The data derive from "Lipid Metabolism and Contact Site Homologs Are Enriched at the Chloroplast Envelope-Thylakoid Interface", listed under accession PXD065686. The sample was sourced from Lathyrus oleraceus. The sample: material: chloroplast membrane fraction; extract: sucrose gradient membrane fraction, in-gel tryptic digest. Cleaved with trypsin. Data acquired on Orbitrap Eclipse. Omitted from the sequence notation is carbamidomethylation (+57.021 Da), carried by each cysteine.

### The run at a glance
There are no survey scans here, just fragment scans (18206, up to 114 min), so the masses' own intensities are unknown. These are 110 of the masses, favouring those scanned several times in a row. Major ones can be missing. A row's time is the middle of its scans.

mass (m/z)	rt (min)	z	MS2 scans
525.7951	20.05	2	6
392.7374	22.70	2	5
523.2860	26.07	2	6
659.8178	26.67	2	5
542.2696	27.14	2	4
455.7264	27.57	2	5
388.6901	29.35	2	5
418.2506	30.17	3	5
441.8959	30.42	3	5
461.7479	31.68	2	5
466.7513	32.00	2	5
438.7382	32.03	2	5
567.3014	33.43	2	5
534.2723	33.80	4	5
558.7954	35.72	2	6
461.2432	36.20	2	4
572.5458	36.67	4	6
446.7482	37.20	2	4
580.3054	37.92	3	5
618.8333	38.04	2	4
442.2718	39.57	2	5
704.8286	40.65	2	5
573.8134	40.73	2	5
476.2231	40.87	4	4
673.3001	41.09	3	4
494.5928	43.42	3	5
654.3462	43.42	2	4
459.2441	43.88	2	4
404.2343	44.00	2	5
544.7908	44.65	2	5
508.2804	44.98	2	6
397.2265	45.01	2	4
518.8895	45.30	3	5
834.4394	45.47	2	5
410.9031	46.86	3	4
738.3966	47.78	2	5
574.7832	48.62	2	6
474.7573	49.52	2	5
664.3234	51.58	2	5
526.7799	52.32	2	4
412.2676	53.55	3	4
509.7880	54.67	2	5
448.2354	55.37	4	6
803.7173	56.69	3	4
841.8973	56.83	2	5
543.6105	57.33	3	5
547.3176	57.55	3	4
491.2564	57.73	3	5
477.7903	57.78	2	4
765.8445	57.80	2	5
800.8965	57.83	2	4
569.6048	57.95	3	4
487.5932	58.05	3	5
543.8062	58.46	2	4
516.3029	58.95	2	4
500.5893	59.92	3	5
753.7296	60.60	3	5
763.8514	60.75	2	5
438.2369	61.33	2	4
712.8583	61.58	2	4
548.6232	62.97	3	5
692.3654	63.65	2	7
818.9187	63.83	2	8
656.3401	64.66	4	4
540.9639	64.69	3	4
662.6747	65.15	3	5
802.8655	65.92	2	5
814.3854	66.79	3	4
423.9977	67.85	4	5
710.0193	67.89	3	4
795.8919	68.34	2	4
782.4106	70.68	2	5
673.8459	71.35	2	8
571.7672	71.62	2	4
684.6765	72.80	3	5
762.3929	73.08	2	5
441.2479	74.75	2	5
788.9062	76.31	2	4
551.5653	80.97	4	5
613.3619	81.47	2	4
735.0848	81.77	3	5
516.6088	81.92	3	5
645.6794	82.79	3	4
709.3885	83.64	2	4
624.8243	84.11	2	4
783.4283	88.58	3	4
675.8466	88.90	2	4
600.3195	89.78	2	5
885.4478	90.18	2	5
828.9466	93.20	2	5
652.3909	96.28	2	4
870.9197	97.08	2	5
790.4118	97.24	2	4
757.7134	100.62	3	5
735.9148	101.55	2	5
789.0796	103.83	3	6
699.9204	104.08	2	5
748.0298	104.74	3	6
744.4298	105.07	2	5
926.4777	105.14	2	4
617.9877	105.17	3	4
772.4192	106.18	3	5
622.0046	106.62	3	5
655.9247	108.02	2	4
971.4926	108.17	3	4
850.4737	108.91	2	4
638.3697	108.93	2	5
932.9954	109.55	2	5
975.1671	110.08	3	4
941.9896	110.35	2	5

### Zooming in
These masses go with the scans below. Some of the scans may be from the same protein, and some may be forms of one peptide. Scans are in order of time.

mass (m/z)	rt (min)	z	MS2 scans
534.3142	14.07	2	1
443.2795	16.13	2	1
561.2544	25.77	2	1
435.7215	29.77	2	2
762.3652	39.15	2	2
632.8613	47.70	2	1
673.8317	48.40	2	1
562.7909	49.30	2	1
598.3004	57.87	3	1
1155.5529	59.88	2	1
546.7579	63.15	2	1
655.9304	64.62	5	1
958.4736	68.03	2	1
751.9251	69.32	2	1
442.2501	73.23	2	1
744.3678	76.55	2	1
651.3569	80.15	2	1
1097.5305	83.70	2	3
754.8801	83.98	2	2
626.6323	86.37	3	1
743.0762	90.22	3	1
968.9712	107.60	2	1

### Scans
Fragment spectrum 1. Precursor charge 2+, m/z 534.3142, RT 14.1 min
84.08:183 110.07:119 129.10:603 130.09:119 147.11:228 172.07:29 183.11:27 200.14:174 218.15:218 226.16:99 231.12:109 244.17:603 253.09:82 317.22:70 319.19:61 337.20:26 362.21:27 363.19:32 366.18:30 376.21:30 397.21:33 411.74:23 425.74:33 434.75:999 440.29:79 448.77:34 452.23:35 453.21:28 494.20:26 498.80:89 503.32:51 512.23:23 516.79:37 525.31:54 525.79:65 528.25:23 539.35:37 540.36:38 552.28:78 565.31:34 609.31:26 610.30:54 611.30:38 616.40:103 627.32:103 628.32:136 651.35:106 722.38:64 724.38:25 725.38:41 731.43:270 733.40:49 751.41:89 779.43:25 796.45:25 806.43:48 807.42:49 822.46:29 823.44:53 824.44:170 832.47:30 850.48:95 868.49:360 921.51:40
Candidate: AKHDLSVVAK
Chance of being right: 99%
Not ruled out: none
Fragment matches: y1 147.11, y2 218.15, y3 317.22, y5 503.32, y6 616.40, y7 731.43, y8 868.49, y8^2 434.75, y9^2 498.80, b2 200.14, b3 337.20, b4 452.23, b5 565.31, b7 751.41, b7^2 376.21, b8 850.48, b8^2 425.74, b9 921.51, y1-H2O 129.10, y1-NH3 130.09, b2-NH3 183.11, b3-H2O 319.19, b7-H2O 733.40, b8-H2O 832.47, precursor-H2O^2 525.31, int(HD) 253.09, int(HDL) 366.18, int(HDLS) 453.21, imm K-NH3 84.08, imm H 110.07
Likely co-fragmented peptide: GNNNKVPVPK, 2+, precursor 533.80. Ions: b2 172.07, y2 244.17, y4 440.29, b5 528.25, y5 539.35, b6 627.32, b7 724.38, b8 823.44

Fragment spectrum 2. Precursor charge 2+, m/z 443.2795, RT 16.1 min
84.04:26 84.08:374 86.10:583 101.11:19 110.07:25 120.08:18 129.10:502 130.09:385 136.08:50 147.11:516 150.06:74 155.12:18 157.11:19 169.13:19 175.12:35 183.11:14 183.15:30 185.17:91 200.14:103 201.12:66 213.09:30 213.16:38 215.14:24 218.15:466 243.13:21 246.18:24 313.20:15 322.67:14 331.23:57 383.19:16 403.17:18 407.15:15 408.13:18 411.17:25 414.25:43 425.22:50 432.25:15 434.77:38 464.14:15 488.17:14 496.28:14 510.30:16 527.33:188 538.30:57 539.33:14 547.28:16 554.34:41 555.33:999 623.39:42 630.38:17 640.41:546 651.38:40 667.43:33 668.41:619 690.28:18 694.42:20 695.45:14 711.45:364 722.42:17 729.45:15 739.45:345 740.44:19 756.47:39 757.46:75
Candidate: RVGEIIAK
Chance of being right: 99%
Not ruled out: none
Fragment matches: y1 147.11, y2 218.15, y3 331.23, y6 630.38, y7 729.45, b3 313.20, b5 555.33, b6 668.41, b7 739.45, y1-H2O 129.10, y1-NH3 130.09, y2-H2O 200.14, y2-NH3 201.12, b4-NH3 425.22, b5-NH3 538.30, b6-NH3 651.38, b7-NH3 722.42, a5 527.33, a6 640.41, a7 711.45, precursor-NH3^2 434.77, int(EI-CO) 215.14, int(EI) 243.13, imm E-H2O 84.04, imm K-NH3 84.08, imm L/I 86.10, imm K 101.11

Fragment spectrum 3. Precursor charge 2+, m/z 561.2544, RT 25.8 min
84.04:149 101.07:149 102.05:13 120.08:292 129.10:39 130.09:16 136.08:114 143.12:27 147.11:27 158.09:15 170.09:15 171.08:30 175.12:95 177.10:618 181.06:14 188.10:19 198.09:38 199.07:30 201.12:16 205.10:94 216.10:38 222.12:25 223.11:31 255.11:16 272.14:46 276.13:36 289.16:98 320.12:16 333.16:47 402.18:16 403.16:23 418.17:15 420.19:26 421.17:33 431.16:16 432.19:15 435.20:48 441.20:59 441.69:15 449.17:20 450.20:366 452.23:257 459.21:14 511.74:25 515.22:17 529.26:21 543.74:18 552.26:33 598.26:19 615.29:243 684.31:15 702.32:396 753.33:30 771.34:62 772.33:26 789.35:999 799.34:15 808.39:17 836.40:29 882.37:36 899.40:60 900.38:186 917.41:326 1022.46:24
Candidate: GFQSSYYNR
Chance of being right: 99%
Not ruled out: none
Fragment matches: y1 175.12, y2 289.16, y3 452.23, y4 615.29, y5 702.32, y6 789.35, y7 917.41, y7^2 459.21, b2 205.10, b3 333.16, b4 420.19, y1-NH3 158.09, y2-NH3 272.14, y3-NH3 435.20, y4-NH3 598.26, y5-H2O 684.31, y6-H2O 771.34, y6-NH3 772.33, y7-H2O 899.40, y7-NH3 900.38, y7-H2O^2 450.20, b4-H2O 402.18, b4-NH3 403.16, a2 177.10, int(QS-CO) 188.10, int(QS-H2O) 198.09, int(QS) 216.10, int(FQ) 276.13, imm Q-NH3 84.04, imm Q 101.07, imm F 120.08, imm Y 136.08

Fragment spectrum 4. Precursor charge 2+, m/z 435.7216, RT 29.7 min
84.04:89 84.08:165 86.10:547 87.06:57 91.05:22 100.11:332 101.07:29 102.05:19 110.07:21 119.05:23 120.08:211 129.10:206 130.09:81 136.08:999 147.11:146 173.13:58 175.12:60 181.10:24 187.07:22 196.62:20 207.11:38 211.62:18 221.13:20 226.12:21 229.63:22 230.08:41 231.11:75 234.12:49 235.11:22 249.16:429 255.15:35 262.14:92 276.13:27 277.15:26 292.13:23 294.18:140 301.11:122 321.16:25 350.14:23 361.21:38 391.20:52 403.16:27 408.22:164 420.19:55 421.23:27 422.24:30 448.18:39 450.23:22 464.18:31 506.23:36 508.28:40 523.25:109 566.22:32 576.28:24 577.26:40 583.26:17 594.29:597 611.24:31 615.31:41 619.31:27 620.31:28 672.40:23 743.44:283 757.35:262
Candidate: LYADNFK
Chance of being right: 99%
Not ruled out: none
Fragment matches: y1 147.11, y2 294.18, y3 408.22, y4 523.25, y5 594.29, y6 757.35, b2 277.15, b5 577.26, y1-H2O 129.10, y1-NH3 130.09, y3-NH3 391.20, y4-NH3 506.23, y5-H2O 576.28, a2 249.16, int(AD) 187.07, int(YA-CO) 207.11, int(DN) 230.08, int(YA) 235.11, int(ADN) 301.11, int(YAD) 350.14, int(ADNF) 448.18, int(YADN) 464.18, imm K-NH3 84.08, imm L/I 86.10, imm N 87.06, imm F 120.08, imm Y 136.08

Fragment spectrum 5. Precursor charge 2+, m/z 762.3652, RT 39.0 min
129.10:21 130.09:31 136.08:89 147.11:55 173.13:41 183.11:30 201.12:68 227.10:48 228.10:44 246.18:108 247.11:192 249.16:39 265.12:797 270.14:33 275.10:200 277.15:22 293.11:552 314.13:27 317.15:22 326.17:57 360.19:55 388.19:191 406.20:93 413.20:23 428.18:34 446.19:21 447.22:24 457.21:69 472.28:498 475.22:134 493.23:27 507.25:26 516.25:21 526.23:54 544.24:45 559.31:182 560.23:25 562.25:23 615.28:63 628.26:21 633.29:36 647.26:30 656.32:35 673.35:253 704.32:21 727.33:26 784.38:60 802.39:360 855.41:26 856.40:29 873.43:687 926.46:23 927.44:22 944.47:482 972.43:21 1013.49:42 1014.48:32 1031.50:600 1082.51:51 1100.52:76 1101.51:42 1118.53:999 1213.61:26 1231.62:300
Candidate: EYLSSAAENSPEVK
Chance of being right: 99%
Not ruled out: none
Fragment matches: y1 147.11, y2 246.18, y4 472.28, y5 559.31, y6 673.35, y7 802.39, y8 873.43, y9 944.47, y10 1031.50, y10^2 516.25, y11 1118.53, y12 1231.62, b2 293.11, b3 406.20, b4 493.23, y1-H2O 129.10, y1-NH3 130.09, y6-NH3 656.32, y7-H2O 784.38, y8-H2O 855.41, y8-NH3 856.40, y9-H2O 926.46, y9-NH3 927.44, y10-H2O 1013.49, y10-NH3 1014.48, y10-H2O^2 507.25, y11-H2O 1100.52, y11-NH3 1101.51, y12-H2O 1213.61, b2-H2O 275.10, b3-H2O 388.19, b4-H2O 475.22, b5-H2O 562.25, b6-H2O 633.29, b7-H2O 704.32, a2 265.12, int(LS-CO) 173.13, int(LS-H2O) 183.11, int(LS) 201.12, int(PE) 227.10, int(YL-CO) 249.16, int(YL) 277.15, int(SPE) 314.13, int(SSAA) 317.15, int(PEV) 326.17, int(SPEV) 413.20, int(ENSP) 428.18, imm Y 136.08

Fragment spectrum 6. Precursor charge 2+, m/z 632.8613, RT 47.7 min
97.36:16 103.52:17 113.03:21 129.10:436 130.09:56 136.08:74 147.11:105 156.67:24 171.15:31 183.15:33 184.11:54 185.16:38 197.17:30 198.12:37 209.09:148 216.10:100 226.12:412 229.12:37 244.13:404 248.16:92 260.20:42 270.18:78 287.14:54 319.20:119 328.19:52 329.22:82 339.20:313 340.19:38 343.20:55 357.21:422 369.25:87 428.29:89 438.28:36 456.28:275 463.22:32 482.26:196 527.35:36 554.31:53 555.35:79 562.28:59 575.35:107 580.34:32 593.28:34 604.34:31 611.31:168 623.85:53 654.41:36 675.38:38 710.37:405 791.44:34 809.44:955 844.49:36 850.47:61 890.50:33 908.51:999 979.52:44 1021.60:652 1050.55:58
Candidate: DKLVVVEYATK
Chance of being right: 99%
Not ruled out: none
Fragment matches: y1 147.11, y2 248.16, y3 319.20, y4 482.26, y5 611.31, y6 710.37, y7 809.44, y8 908.51, y9 1021.60, y10^2 575.35, b2 244.13, b3 357.21, b4 456.28, b5 555.35, y1-H2O 129.10, y1-NH3 130.09, y8-H2O 890.50, b2-H2O 226.12, b3-H2O 339.20, b3-NH3 340.19, b4-H2O 438.28, a3 329.22, a4 428.29, a5 527.35, int(VE) 229.12, int(VVE) 328.19, imm Y 136.08
Likely co-fragmented peptide: TNAENEFVTIK, 2+, precursor 633.32. Ions: b2 216.10, y2 260.20, b3 287.14, y7 850.47, y8 979.52, y9 1050.55

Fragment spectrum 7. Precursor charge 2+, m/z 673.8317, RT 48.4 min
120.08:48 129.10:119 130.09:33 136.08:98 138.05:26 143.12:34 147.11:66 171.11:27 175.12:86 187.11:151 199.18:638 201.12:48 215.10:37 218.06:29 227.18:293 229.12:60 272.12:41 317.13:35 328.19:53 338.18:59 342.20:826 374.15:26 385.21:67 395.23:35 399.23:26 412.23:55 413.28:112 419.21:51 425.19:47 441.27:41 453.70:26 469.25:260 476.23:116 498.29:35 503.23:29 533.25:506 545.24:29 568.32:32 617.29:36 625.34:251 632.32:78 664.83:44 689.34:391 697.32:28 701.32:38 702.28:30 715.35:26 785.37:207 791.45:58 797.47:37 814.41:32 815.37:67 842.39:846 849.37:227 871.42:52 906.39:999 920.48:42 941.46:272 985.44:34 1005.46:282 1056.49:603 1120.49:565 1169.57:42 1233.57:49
Candidate: ILDVGCGVGGPM[+15.9949]R
Chance of being right: 99%
Not ruled out: none
Fragment matches: y1 175.12, y3 419.21, y4 476.23, y5 533.25, y6 632.32, y7 689.34, y8 849.37, y8^2 425.19, y9 906.39, y9^2 453.70, y10 1005.46, y10^2 503.23, y11 1120.49, y12 1233.57, y12^2 617.29, b2 227.18, b3 342.20, b4 441.27, b5 498.29, b7 715.35, b8 814.41, y4-CH4SO 412.23, y5-CH4SO 469.25, y6-CH4SO 568.32, y7-CH4SO 625.34, y8-CH4SO 785.37, y9-CH4SO 842.39, y10-CH4SO 941.46, y11-CH4SO 1056.49, y12-CH4SO 1169.57, a2 199.18, a4 413.28, precursor-H2O^2 664.83, int(DV-CO) 187.11, int(LD-CO) 201.12, int(DV) 215.10, int(GC) 218.06, int(LD) 229.12, int(DVG) 272.12, int(VGC) 317.13, int(LDV) 328.19, int(VGCG) 374.15, int(LDVG) 385.21

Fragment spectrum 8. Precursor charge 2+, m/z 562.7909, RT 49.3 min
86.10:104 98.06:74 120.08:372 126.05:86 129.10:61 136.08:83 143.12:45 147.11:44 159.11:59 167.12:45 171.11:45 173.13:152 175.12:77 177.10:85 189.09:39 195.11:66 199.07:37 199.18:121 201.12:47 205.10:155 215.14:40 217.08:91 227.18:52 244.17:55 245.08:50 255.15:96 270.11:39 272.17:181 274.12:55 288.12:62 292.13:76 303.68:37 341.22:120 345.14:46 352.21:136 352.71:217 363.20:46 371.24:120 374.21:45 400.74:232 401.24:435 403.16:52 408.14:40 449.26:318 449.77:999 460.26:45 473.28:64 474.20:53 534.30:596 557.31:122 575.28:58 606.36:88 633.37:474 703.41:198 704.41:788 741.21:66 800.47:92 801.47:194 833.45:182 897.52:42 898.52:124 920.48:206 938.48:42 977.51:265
Candidate: FGSEAVYVPR
Chance of being right: 99%
Not ruled out: none
Fragment matches: y1 175.12, y2 272.17, y3 371.24, y4 534.30, y5 633.37, y6 704.41, y6^2 352.71, y7 833.45, y8 920.48, y9 977.51, b2 205.10, b3 292.13, y2-NH3 255.15, b3-H2O 274.12, b4-H2O 403.16, b5-H2O 474.20, a2 177.10, int(AV-CO) 143.12, int(AV) 171.11, int(SE-CO) 189.09, int(SE-H2O) 199.07, int(SE) 217.08, int(SEA-H2O) 270.11, int(SEA) 288.12, int(GSEA) 345.14, imm F 120.08, imm Y 136.08

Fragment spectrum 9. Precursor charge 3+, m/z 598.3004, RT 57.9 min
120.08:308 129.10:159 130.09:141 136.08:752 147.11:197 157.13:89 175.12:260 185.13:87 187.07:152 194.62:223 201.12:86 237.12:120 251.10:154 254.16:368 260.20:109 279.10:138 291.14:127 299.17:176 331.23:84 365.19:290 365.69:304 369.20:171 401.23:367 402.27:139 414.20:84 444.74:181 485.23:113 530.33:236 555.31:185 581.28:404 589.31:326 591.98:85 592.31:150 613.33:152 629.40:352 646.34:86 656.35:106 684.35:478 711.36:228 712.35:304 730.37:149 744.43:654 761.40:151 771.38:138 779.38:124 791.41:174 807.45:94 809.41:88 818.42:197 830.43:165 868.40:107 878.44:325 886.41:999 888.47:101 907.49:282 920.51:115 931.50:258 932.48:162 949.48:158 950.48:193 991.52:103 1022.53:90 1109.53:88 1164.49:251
Candidate: RPFPGESDYDVQAAIK
Chance of being right: 99%
Not ruled out: none
Fragment matches: y1 147.11, y2 260.20, y3 331.23, y4 402.27, y5 530.33, y6 629.40, y7 744.43, y8 907.49, y9 1022.53, y10 1109.53, b2 254.16, b3 401.23, b5 555.31, b6 684.35, b7 771.38, b8 886.41, b10 1164.49, y1-H2O 129.10, y1-NH3 130.09, b8-H2O 868.40, a6 656.35, precursor-H2O^3 592.31, int(AI-CO) 157.13, int(AI) 185.13, int(GE) 187.07, int(DY-CO) 251.10, int(DY) 279.10, int(VQA) 299.17, int(DVQA) 414.20, imm F 120.08, imm Y 136.08

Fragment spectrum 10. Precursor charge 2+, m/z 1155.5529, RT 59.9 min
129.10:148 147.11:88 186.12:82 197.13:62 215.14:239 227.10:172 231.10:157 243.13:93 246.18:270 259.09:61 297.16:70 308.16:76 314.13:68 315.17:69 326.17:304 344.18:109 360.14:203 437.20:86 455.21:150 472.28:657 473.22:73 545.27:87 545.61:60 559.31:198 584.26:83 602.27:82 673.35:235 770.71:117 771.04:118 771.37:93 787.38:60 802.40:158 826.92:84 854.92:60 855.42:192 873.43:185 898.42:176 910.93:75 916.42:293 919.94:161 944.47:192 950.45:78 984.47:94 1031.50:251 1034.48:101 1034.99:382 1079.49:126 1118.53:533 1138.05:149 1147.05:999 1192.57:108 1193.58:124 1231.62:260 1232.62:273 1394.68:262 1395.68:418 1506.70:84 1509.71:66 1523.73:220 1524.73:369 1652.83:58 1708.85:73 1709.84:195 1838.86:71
Against scan 5, this peptide measures about 786.38 Da heavier. The peaks in common include scan 5's y5, y6, y7, y8, y9, y10, y11 and y12. Shifted by that mass: that scan's b2 to 1079.49 (b9 here), b3 to 1192.57 (b10 here).
Candidate: EITEEGKEYLSSAAENSPEVK
Chance of being right: 99%
Not ruled out: none
Fragment matches: y1 147.11, y2 246.18, y4 472.28, y5 559.31, y6 673.35, y7 802.40, y8 873.43, y9 944.47, y10 1031.50, y11 1118.53, y12 1231.62, y13 1394.68, y14 1523.73, y16 1708.85, y16^2 854.92, y19^2 1034.48, b2 243.13, b3 344.18, b4 473.22, b5 602.27, b7 787.38, b8 916.42, b9 1079.49, b10 1192.57, y1-H2O 129.10, y8-H2O 855.42, y14-NH3 1506.70, b3-H2O 326.17, b4-H2O 455.21, b5-H2O 584.26, b8-H2O 898.42, a2 215.14, precursor-NH3^2 1147.05, int(GK) 186.12, int(PE) 227.10, int(TE) 231.10, int(EE) 259.09, int(EGK-H2O) 297.16, int(SPE) 314.13, int(EGK) 315.17, int(TEE) 360.14, b10 M+1 1193.58, y12 M+1 1232.62, y13 M+1 1395.68, y14 M+1 1524.73

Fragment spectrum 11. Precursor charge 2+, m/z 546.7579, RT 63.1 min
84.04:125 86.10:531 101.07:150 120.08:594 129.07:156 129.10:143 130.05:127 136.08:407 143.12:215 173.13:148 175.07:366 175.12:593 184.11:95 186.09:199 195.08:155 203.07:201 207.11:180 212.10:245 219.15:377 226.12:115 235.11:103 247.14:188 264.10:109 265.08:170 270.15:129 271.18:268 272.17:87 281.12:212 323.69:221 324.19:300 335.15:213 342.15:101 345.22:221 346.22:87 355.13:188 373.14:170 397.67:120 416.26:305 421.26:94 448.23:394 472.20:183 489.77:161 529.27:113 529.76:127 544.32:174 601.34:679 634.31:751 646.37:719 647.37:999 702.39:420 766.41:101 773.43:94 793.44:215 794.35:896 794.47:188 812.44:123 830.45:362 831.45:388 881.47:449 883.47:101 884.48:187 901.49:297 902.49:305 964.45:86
Candidate: AGGLCWLCR
Chance of being right: 99%
Not ruled out: none
Fragment matches: y1 175.12, y2 335.15, y3 448.23, y4 634.31, y5 794.35, y5^2 397.67, y7 964.45, b2 129.07, b3 186.09, a2 101.07, imm L/I 86.10
Likely co-fragmented peptide: DSSTVFVAGATGQAGIR, 3+, precursor 546.28. Ions: b2 203.07, y3 345.22, y4 416.26, y5 544.32, y6 601.34, y7 702.39, y8 773.43, y9 830.45, y10 901.49

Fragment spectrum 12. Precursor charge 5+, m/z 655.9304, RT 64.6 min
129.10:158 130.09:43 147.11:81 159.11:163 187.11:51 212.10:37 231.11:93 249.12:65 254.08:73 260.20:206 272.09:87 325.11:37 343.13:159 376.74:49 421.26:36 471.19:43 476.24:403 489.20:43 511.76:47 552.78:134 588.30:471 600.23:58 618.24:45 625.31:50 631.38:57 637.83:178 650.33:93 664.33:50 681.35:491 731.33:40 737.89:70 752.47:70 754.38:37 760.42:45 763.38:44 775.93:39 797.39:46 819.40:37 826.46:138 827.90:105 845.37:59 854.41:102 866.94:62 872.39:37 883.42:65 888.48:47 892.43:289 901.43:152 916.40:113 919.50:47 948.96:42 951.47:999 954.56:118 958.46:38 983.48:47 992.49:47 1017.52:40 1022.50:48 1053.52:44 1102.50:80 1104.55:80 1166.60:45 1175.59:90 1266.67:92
Candidate: unassigned

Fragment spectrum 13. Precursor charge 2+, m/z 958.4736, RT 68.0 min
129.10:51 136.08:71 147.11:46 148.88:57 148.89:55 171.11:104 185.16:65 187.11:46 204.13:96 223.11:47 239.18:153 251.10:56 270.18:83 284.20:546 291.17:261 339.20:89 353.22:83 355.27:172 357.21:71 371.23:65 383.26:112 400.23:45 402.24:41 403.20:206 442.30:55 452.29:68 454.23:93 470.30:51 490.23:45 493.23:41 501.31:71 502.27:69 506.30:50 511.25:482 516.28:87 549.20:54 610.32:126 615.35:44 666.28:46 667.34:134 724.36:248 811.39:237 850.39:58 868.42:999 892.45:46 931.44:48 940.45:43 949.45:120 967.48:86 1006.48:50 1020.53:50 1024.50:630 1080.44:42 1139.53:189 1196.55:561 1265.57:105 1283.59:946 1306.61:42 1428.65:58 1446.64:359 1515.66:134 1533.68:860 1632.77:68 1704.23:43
Candidate: no confident match

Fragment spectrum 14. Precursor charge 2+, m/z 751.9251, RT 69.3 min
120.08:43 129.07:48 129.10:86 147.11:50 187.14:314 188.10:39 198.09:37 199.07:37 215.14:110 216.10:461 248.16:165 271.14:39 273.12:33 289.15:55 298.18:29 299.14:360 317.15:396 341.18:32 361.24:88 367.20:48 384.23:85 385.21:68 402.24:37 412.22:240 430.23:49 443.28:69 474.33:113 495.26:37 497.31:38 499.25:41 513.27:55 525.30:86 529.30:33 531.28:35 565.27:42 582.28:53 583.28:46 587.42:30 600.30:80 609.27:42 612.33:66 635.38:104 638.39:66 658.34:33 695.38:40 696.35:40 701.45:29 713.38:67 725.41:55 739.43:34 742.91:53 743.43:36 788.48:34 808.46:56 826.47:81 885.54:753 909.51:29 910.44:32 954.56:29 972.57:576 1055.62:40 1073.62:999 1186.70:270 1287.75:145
Candidate: TNTLTSPSNLLITK
Chance of being right: 99%
Not ruled out: none
Fragment matches: y1 147.11, y2 248.16, y3 361.24, y4 474.33, y5 587.42, y6 701.45, y7 788.48, y8 885.54, y8^2 443.28, y9 972.57, y10 1073.62, y11 1186.70, y12 1287.75, b2 216.10, b3 317.15, b4 430.23, b5 531.28, y1-H2O 129.10, y9-H2O 954.56, y10-H2O 1055.62, y12-H2O^2 635.38, b2-H2O 198.09, b2-NH3 199.07, b3-H2O 299.14, b4-H2O 412.22, b5-H2O 513.27, b6-H2O 600.30, a2 188.10, a3 289.15, a4 402.24, precursor-H2O^2 742.91, int(TL-CO) 187.14, int(TL) 215.14, int(PSNLL) 525.30, int(PSNLLI) 638.39

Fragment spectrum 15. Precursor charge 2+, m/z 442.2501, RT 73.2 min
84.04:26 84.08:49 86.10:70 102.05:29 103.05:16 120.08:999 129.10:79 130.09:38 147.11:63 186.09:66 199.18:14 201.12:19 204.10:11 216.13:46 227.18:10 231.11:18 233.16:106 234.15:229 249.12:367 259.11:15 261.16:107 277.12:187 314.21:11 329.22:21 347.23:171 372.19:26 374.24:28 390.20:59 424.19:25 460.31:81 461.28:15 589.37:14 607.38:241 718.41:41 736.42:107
Candidate: FEFLLSK
Chance of being right: 99%
Not ruled out: none
Fragment matches: y1 147.11, y2 234.15, y3 347.23, y4 460.31, y5 607.38, y6 736.42, b2 277.12, b3 424.19, y1-H2O 129.10, y1-NH3 130.09, y2-H2O 216.13, y3-H2O 329.22, y5-H2O 589.37, y6-H2O 718.41, b2-H2O 259.11, a2 249.12, int(LL-CO) 199.18, int(LS) 201.12, int(LL) 227.18, int(FL-CO) 233.16, int(FL) 261.16, int(LLS) 314.21, int(EFL-H2O) 372.19, int(FLL) 374.24, int(EFL) 390.20, int(FLLS) 461.28, imm E-H2O 84.04, imm K-NH3 84.08, imm L/I 86.10, imm E 102.05, imm F 120.08

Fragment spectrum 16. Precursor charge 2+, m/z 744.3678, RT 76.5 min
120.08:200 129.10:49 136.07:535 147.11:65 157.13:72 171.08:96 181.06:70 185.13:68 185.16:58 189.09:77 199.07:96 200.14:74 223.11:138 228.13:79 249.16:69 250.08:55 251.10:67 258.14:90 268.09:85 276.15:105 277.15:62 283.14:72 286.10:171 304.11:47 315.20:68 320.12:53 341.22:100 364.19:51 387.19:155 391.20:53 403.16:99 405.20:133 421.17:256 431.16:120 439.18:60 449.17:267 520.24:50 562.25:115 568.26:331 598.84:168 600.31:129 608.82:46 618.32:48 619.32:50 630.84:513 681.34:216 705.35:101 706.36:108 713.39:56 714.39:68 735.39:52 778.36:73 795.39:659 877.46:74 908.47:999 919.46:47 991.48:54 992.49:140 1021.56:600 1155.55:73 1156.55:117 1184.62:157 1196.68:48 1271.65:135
Candidate: ESSYLLNLYEEK
Chance of being right: 99%
Not ruled out: none
Fragment matches: y1 147.11, y2 276.15, y3 405.20, y4 568.26, y5 681.34, y6 795.39, y7 908.47, y8 1021.56, y9 1184.62, y10 1271.65, b3 304.11, y1-H2O 129.10, y2-H2O 258.14, y3-H2O 387.19, y6-NH3 778.36, b2-H2O 199.07, b3-H2O 286.10, b4-H2O 449.17, b5-H2O 562.25, a2 189.09, int(LN-CO) 200.14, int(SY-CO) 223.11, int(LN) 228.13, int(YL-CO) 249.16, int(SY) 251.10, int(YL) 277.15, int(LLN) 341.22, int(SYL) 364.19, int(NLY) 391.20, int(NLYE) 520.24, imm Y 136.07

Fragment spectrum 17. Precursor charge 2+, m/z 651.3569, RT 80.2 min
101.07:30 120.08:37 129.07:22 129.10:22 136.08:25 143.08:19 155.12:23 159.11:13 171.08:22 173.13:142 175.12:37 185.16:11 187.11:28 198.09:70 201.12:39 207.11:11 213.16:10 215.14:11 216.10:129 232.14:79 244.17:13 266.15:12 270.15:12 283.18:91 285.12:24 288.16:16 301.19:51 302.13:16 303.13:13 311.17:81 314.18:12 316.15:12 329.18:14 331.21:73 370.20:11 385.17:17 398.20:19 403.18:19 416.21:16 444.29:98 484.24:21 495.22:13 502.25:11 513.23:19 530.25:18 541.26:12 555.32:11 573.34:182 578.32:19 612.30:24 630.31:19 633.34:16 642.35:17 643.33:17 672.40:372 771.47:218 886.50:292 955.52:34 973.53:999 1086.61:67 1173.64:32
Candidate: GASISDVVEIVGR
Chance of being right: 99%
Not ruled out: none
Fragment matches: y1 175.12, y2 232.14, y3 331.21, y4 444.29, y5 573.34, y6 672.40, y7 771.47, y8 886.50, y9 973.53, y10 1086.61, y11 1173.64, b2 129.07, b3 216.10, b4 329.18, b5 416.21, b7 630.31, y3-NH3 314.18, y5-H2O 555.32, y9-H2O 955.52, y11-H2O^2 578.32, b3-H2O 198.09, b4-H2O 311.17, b5-H2O 398.20, b6-H2O 513.23, b7-H2O 612.30, a2 101.07, a4 301.19, precursor-H2O^2 642.35, int(SI-CO) 173.13, int(IV-CO) 185.16, int(SI) 201.12, int(IV) 213.16, int(SIS-H2O) 270.15, int(SIS) 288.16, int(SDV) 302.13, int(ISD) 316.15, int(SISD) 403.18

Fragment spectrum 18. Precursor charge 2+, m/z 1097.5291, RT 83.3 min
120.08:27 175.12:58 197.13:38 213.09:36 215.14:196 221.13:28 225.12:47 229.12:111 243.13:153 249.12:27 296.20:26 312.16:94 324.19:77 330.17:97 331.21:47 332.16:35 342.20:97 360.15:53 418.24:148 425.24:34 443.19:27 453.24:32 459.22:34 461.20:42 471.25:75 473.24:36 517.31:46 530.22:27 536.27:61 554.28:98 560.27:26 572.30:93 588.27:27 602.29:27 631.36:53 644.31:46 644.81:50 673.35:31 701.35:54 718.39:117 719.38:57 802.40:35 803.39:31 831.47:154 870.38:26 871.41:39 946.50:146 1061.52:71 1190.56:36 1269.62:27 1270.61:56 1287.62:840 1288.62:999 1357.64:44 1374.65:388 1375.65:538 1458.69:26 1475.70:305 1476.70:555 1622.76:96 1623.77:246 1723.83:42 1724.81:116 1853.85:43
Candidate: EIVETFTSPEDDLSNVSGVR
Chance of being right: 99%
Not ruled out: none
Fragment matches: y1 175.12, y3 331.21, y4 418.24, y5 517.31, y6 631.36, y7 718.39, y8 831.47, y9 946.50, y10 1061.52, y11 1190.56, y12 1287.62, y12^2 644.31, y13 1374.65, y14 1475.70, y15 1622.76, y16 1723.83, b2 243.13, b3 342.20, b4 471.25, b5 572.30, y12-H2O 1269.62, y12-NH3 1270.61, y13-NH3 1357.64, b2-H2O 225.12, b3-H2O 324.19, b4-H2O 453.24, b5-H2O 554.28, b6-H2O 701.35, b7-H2O 802.40, b13-H2O 1458.69, a2 215.14, int(TF-CO) 221.13, int(VE) 229.12, int(TF) 249.12, int(VET-H2O) 312.16, int(VET) 330.17, imm F 120.08, y12^2 M+1 644.81, y12 M+1 1288.62, y13 M+1 1375.65

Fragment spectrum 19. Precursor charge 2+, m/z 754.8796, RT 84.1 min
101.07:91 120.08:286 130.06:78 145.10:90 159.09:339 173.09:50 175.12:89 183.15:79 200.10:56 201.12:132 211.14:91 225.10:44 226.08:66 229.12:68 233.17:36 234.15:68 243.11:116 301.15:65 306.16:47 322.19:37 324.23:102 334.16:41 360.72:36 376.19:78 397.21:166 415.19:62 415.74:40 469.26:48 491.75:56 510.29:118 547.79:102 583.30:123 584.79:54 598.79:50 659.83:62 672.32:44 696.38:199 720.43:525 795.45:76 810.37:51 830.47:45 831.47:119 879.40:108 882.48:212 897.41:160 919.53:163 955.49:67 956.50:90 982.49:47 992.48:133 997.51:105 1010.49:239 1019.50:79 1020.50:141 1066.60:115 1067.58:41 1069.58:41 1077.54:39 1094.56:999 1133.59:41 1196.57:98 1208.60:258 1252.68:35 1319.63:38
Candidate: TAQNPDSVINFFR
Chance of being right: 99%
Not ruled out: none
Fragment matches: y1 175.12, y2 322.19, y3 469.26, y4 583.30, y5 696.38, y6 795.45, y7 882.48, y8 997.51, y9 1094.56, y9^2 547.79, y10 1208.60, b2 173.09, b3 301.15, b4 415.19, y9-NH3 1077.54, y11-NH3 1319.63, y11-H2O^2 659.83, a2 145.10, imm Q 101.07, imm F 120.08
Likely co-fragmented peptide: LGATQSHDSIWFAQPIIYSK, 3+, precursor 754.72. Ions: y2 234.15, y3 397.21, y4 510.29, y6 720.43, b8 810.37, b9 897.41, y8 919.53, b10 1010.49, y9 1066.60, b11 1196.57

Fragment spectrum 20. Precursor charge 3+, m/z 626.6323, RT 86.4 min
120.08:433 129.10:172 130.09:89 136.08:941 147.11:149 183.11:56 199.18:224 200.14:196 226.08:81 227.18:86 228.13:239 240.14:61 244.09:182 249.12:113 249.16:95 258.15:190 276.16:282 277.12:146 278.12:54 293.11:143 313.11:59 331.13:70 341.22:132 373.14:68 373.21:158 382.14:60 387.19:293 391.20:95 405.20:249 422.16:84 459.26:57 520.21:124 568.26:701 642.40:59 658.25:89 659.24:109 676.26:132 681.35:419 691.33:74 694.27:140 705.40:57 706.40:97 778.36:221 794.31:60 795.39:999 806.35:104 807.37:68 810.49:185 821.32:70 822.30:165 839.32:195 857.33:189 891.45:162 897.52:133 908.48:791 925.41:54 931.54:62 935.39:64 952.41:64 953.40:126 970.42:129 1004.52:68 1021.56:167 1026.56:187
Against scan 16, the neutral mass is about 390.15 Da heavier. Shared peaks include that scan's y1, y2, y3, y4, y5, y6, y7 and y8. Moved by the same mass: that scan's b3 to 694.27 (b6 here).
Candidate: FENESSYLLNLYEEK
Chance of being right: 99%
Not ruled out: none
Fragment matches: y1 147.11, y2 276.16, y3 405.20, y4 568.26, y5 681.35, y6 795.39, y7 908.48, y8 1021.56, b2 277.12, b6 694.27, b7 857.33, b8 970.42, y1-H2O 129.10, y1-NH3 130.09, y2-H2O 258.15, y3-H2O 387.19, y6-NH3 778.36, y7-NH3 891.45, b6-H2O 676.26, b7-H2O 839.32, b8-H2O 952.41, a2 249.12, int(LL-CO) 199.18, int(LN-CO) 200.14, int(EN-H2O) 226.08, int(LL) 227.18, int(LN) 228.13, int(EN) 244.09, int(YE) 293.11, int(NES-H2O) 313.11, int(NES) 331.13, int(LLN) 341.22, int(NLY) 391.20, int(YEE) 422.16, imm F 120.08, imm Y 136.08

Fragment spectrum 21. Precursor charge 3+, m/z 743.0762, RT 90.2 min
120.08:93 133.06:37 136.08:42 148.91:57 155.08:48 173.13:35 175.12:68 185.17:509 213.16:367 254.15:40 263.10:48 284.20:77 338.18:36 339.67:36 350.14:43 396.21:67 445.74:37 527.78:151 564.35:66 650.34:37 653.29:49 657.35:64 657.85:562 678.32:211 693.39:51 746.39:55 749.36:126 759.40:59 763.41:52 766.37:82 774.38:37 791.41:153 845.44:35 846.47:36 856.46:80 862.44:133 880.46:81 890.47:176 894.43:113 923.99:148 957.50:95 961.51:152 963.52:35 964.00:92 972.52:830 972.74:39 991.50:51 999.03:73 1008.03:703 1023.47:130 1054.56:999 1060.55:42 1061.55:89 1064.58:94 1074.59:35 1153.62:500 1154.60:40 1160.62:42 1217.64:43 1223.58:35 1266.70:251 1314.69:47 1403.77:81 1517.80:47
Candidate: VLAPSLENHIVPTYELLYR
Chance of being right: 99%
Not ruled out: none
Fragment matches: y1 175.12, y2 338.18, y4 564.35, y5 693.39, y6 856.46, y7 957.50, y8 1054.56, y8^2 527.78, y9 1153.62, y10 1266.70, y11 1403.77, y12 1517.80, y12^2 759.40, y14^2 880.46, y15^2 923.99, y16^2 972.52, y17^2 1008.03, y18^2 1064.58, b2 213.16, b3 284.20, b9 961.51, b10 1074.59, y16-H2O^2 963.52, y16-NH3^2 964.00, y17-H2O^2 999.03, a2 185.17, int(PSLENH) 678.32, imm Y 136.08

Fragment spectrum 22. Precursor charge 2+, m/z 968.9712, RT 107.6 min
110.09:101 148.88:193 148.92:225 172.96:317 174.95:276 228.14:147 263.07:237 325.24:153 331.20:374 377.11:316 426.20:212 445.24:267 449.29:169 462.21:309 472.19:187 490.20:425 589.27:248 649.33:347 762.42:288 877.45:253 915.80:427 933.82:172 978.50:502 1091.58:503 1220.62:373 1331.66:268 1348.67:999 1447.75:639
Candidate: DM[+15.9949]GGLVQELTDLGFNPSK
Chance of being right: 99%
Not ruled out: none
Fragment matches: y3 331.20, y4 445.24, y6 649.33, y7 762.42, y8 877.45, y9 978.50, y10 1091.58, y11 1220.62, y12 1348.67, y13 1447.75, b2 263.07, b4 377.11, b5 490.20, b6 589.27, y12-NH3 1331.66, b5-CH4SO 426.20, b5-H2O 472.19, int(VQ) 228.14

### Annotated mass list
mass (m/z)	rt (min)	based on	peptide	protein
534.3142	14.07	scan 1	AKHDLSVVAK	Protein FATTY ACID EXPORT 3, chloroplastic (A0A9D4XY60)
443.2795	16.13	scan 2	RVGEIIAK	Large ribosomal subunit protein uL18c (A0A9D5BBD9)
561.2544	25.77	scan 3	GFQSSYYNR	PIP2-2
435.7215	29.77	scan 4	LYADNFK	NADH dehydrogenase [ubiquinone] iron-sulfur protein 4, mitochondrial (A0A9D4XCQ2)
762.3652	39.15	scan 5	EYLSSAAENSPEVK	Protein FATTY ACID EXPORT 3, chloroplastic (A0A9D4XY60)
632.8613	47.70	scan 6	DKLVVVEYATK	Thioredoxin-like protein cdsp32 (A0A9D5A4L7)
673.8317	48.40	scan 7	ILDVGCGVGGPM[+15.9949]R	Methyltransferase (A0A9D4WL31)
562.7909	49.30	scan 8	FGSEAVYVPR	CCD1
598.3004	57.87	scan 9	RPFPGESDYDVQAAIK	AAA+ ATPase domain-containing protein (A0A9D5ABS5)
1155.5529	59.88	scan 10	EITEEGKEYLSSAAENSPEVK	Protein FATTY ACID EXPORT 3, chloroplastic (A0A9D4XY60)
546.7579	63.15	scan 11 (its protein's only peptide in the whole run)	AGGLCWLCR	BSD2 cysteine rich domain-containing protein (A0A9D4X9V4) (rests on one peptide)
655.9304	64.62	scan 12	unknown	-
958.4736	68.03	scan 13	unknown	-
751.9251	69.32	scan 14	TNTLTSPSNLLITK	Pyruvate dehydrogenase E1 component subunit alpha (A0A9D4XM73)
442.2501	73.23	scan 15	FEFLLSK	mTERF protein (A0A9D4XPB4)
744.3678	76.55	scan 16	ESSYLLNLYEEK	mTERF protein (A0A9D4XPB4)
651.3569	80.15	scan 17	GASISDVVEIVGR	mTERF protein (A0A9D5BMJ9)
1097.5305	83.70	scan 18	EIVETFTSPEDDLSNVSGVR	Protein FATTY ACID EXPORT 3, chloroplastic (A0A9D4XY60)
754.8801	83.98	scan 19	TAQNPDSVINFFR	mTERF protein (A0A9D4XPB4)
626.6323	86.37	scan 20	FENESSYLLNLYEEK	mTERF protein (A0A9D4XPB4)
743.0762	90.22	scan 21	VLAPSLENHIVPTYELLYR	mTERF protein (A0A9D4XPB4)
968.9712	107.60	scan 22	DM[+15.9949]GGLVQELTDLGFNPSK	mTERF protein (A0A9D4XPB4)

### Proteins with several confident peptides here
- Scans 1, 5, 10 and 18: 4 peptides of Protein FATTY ACID EXPORT 3, chloroplastic (KIW84_033921, A0A9D4XY60). These scans cover residues 138-188 of its 307 residues.
- Scans 15, 16, 19, 20, 21 and 22: 6 peptides of mTERF protein (KIW84_030751, A0A9D4XPB4). These scans cover residues 101-113, 145-151, 168-186, 242-259 and 386-400 of its 413 residues.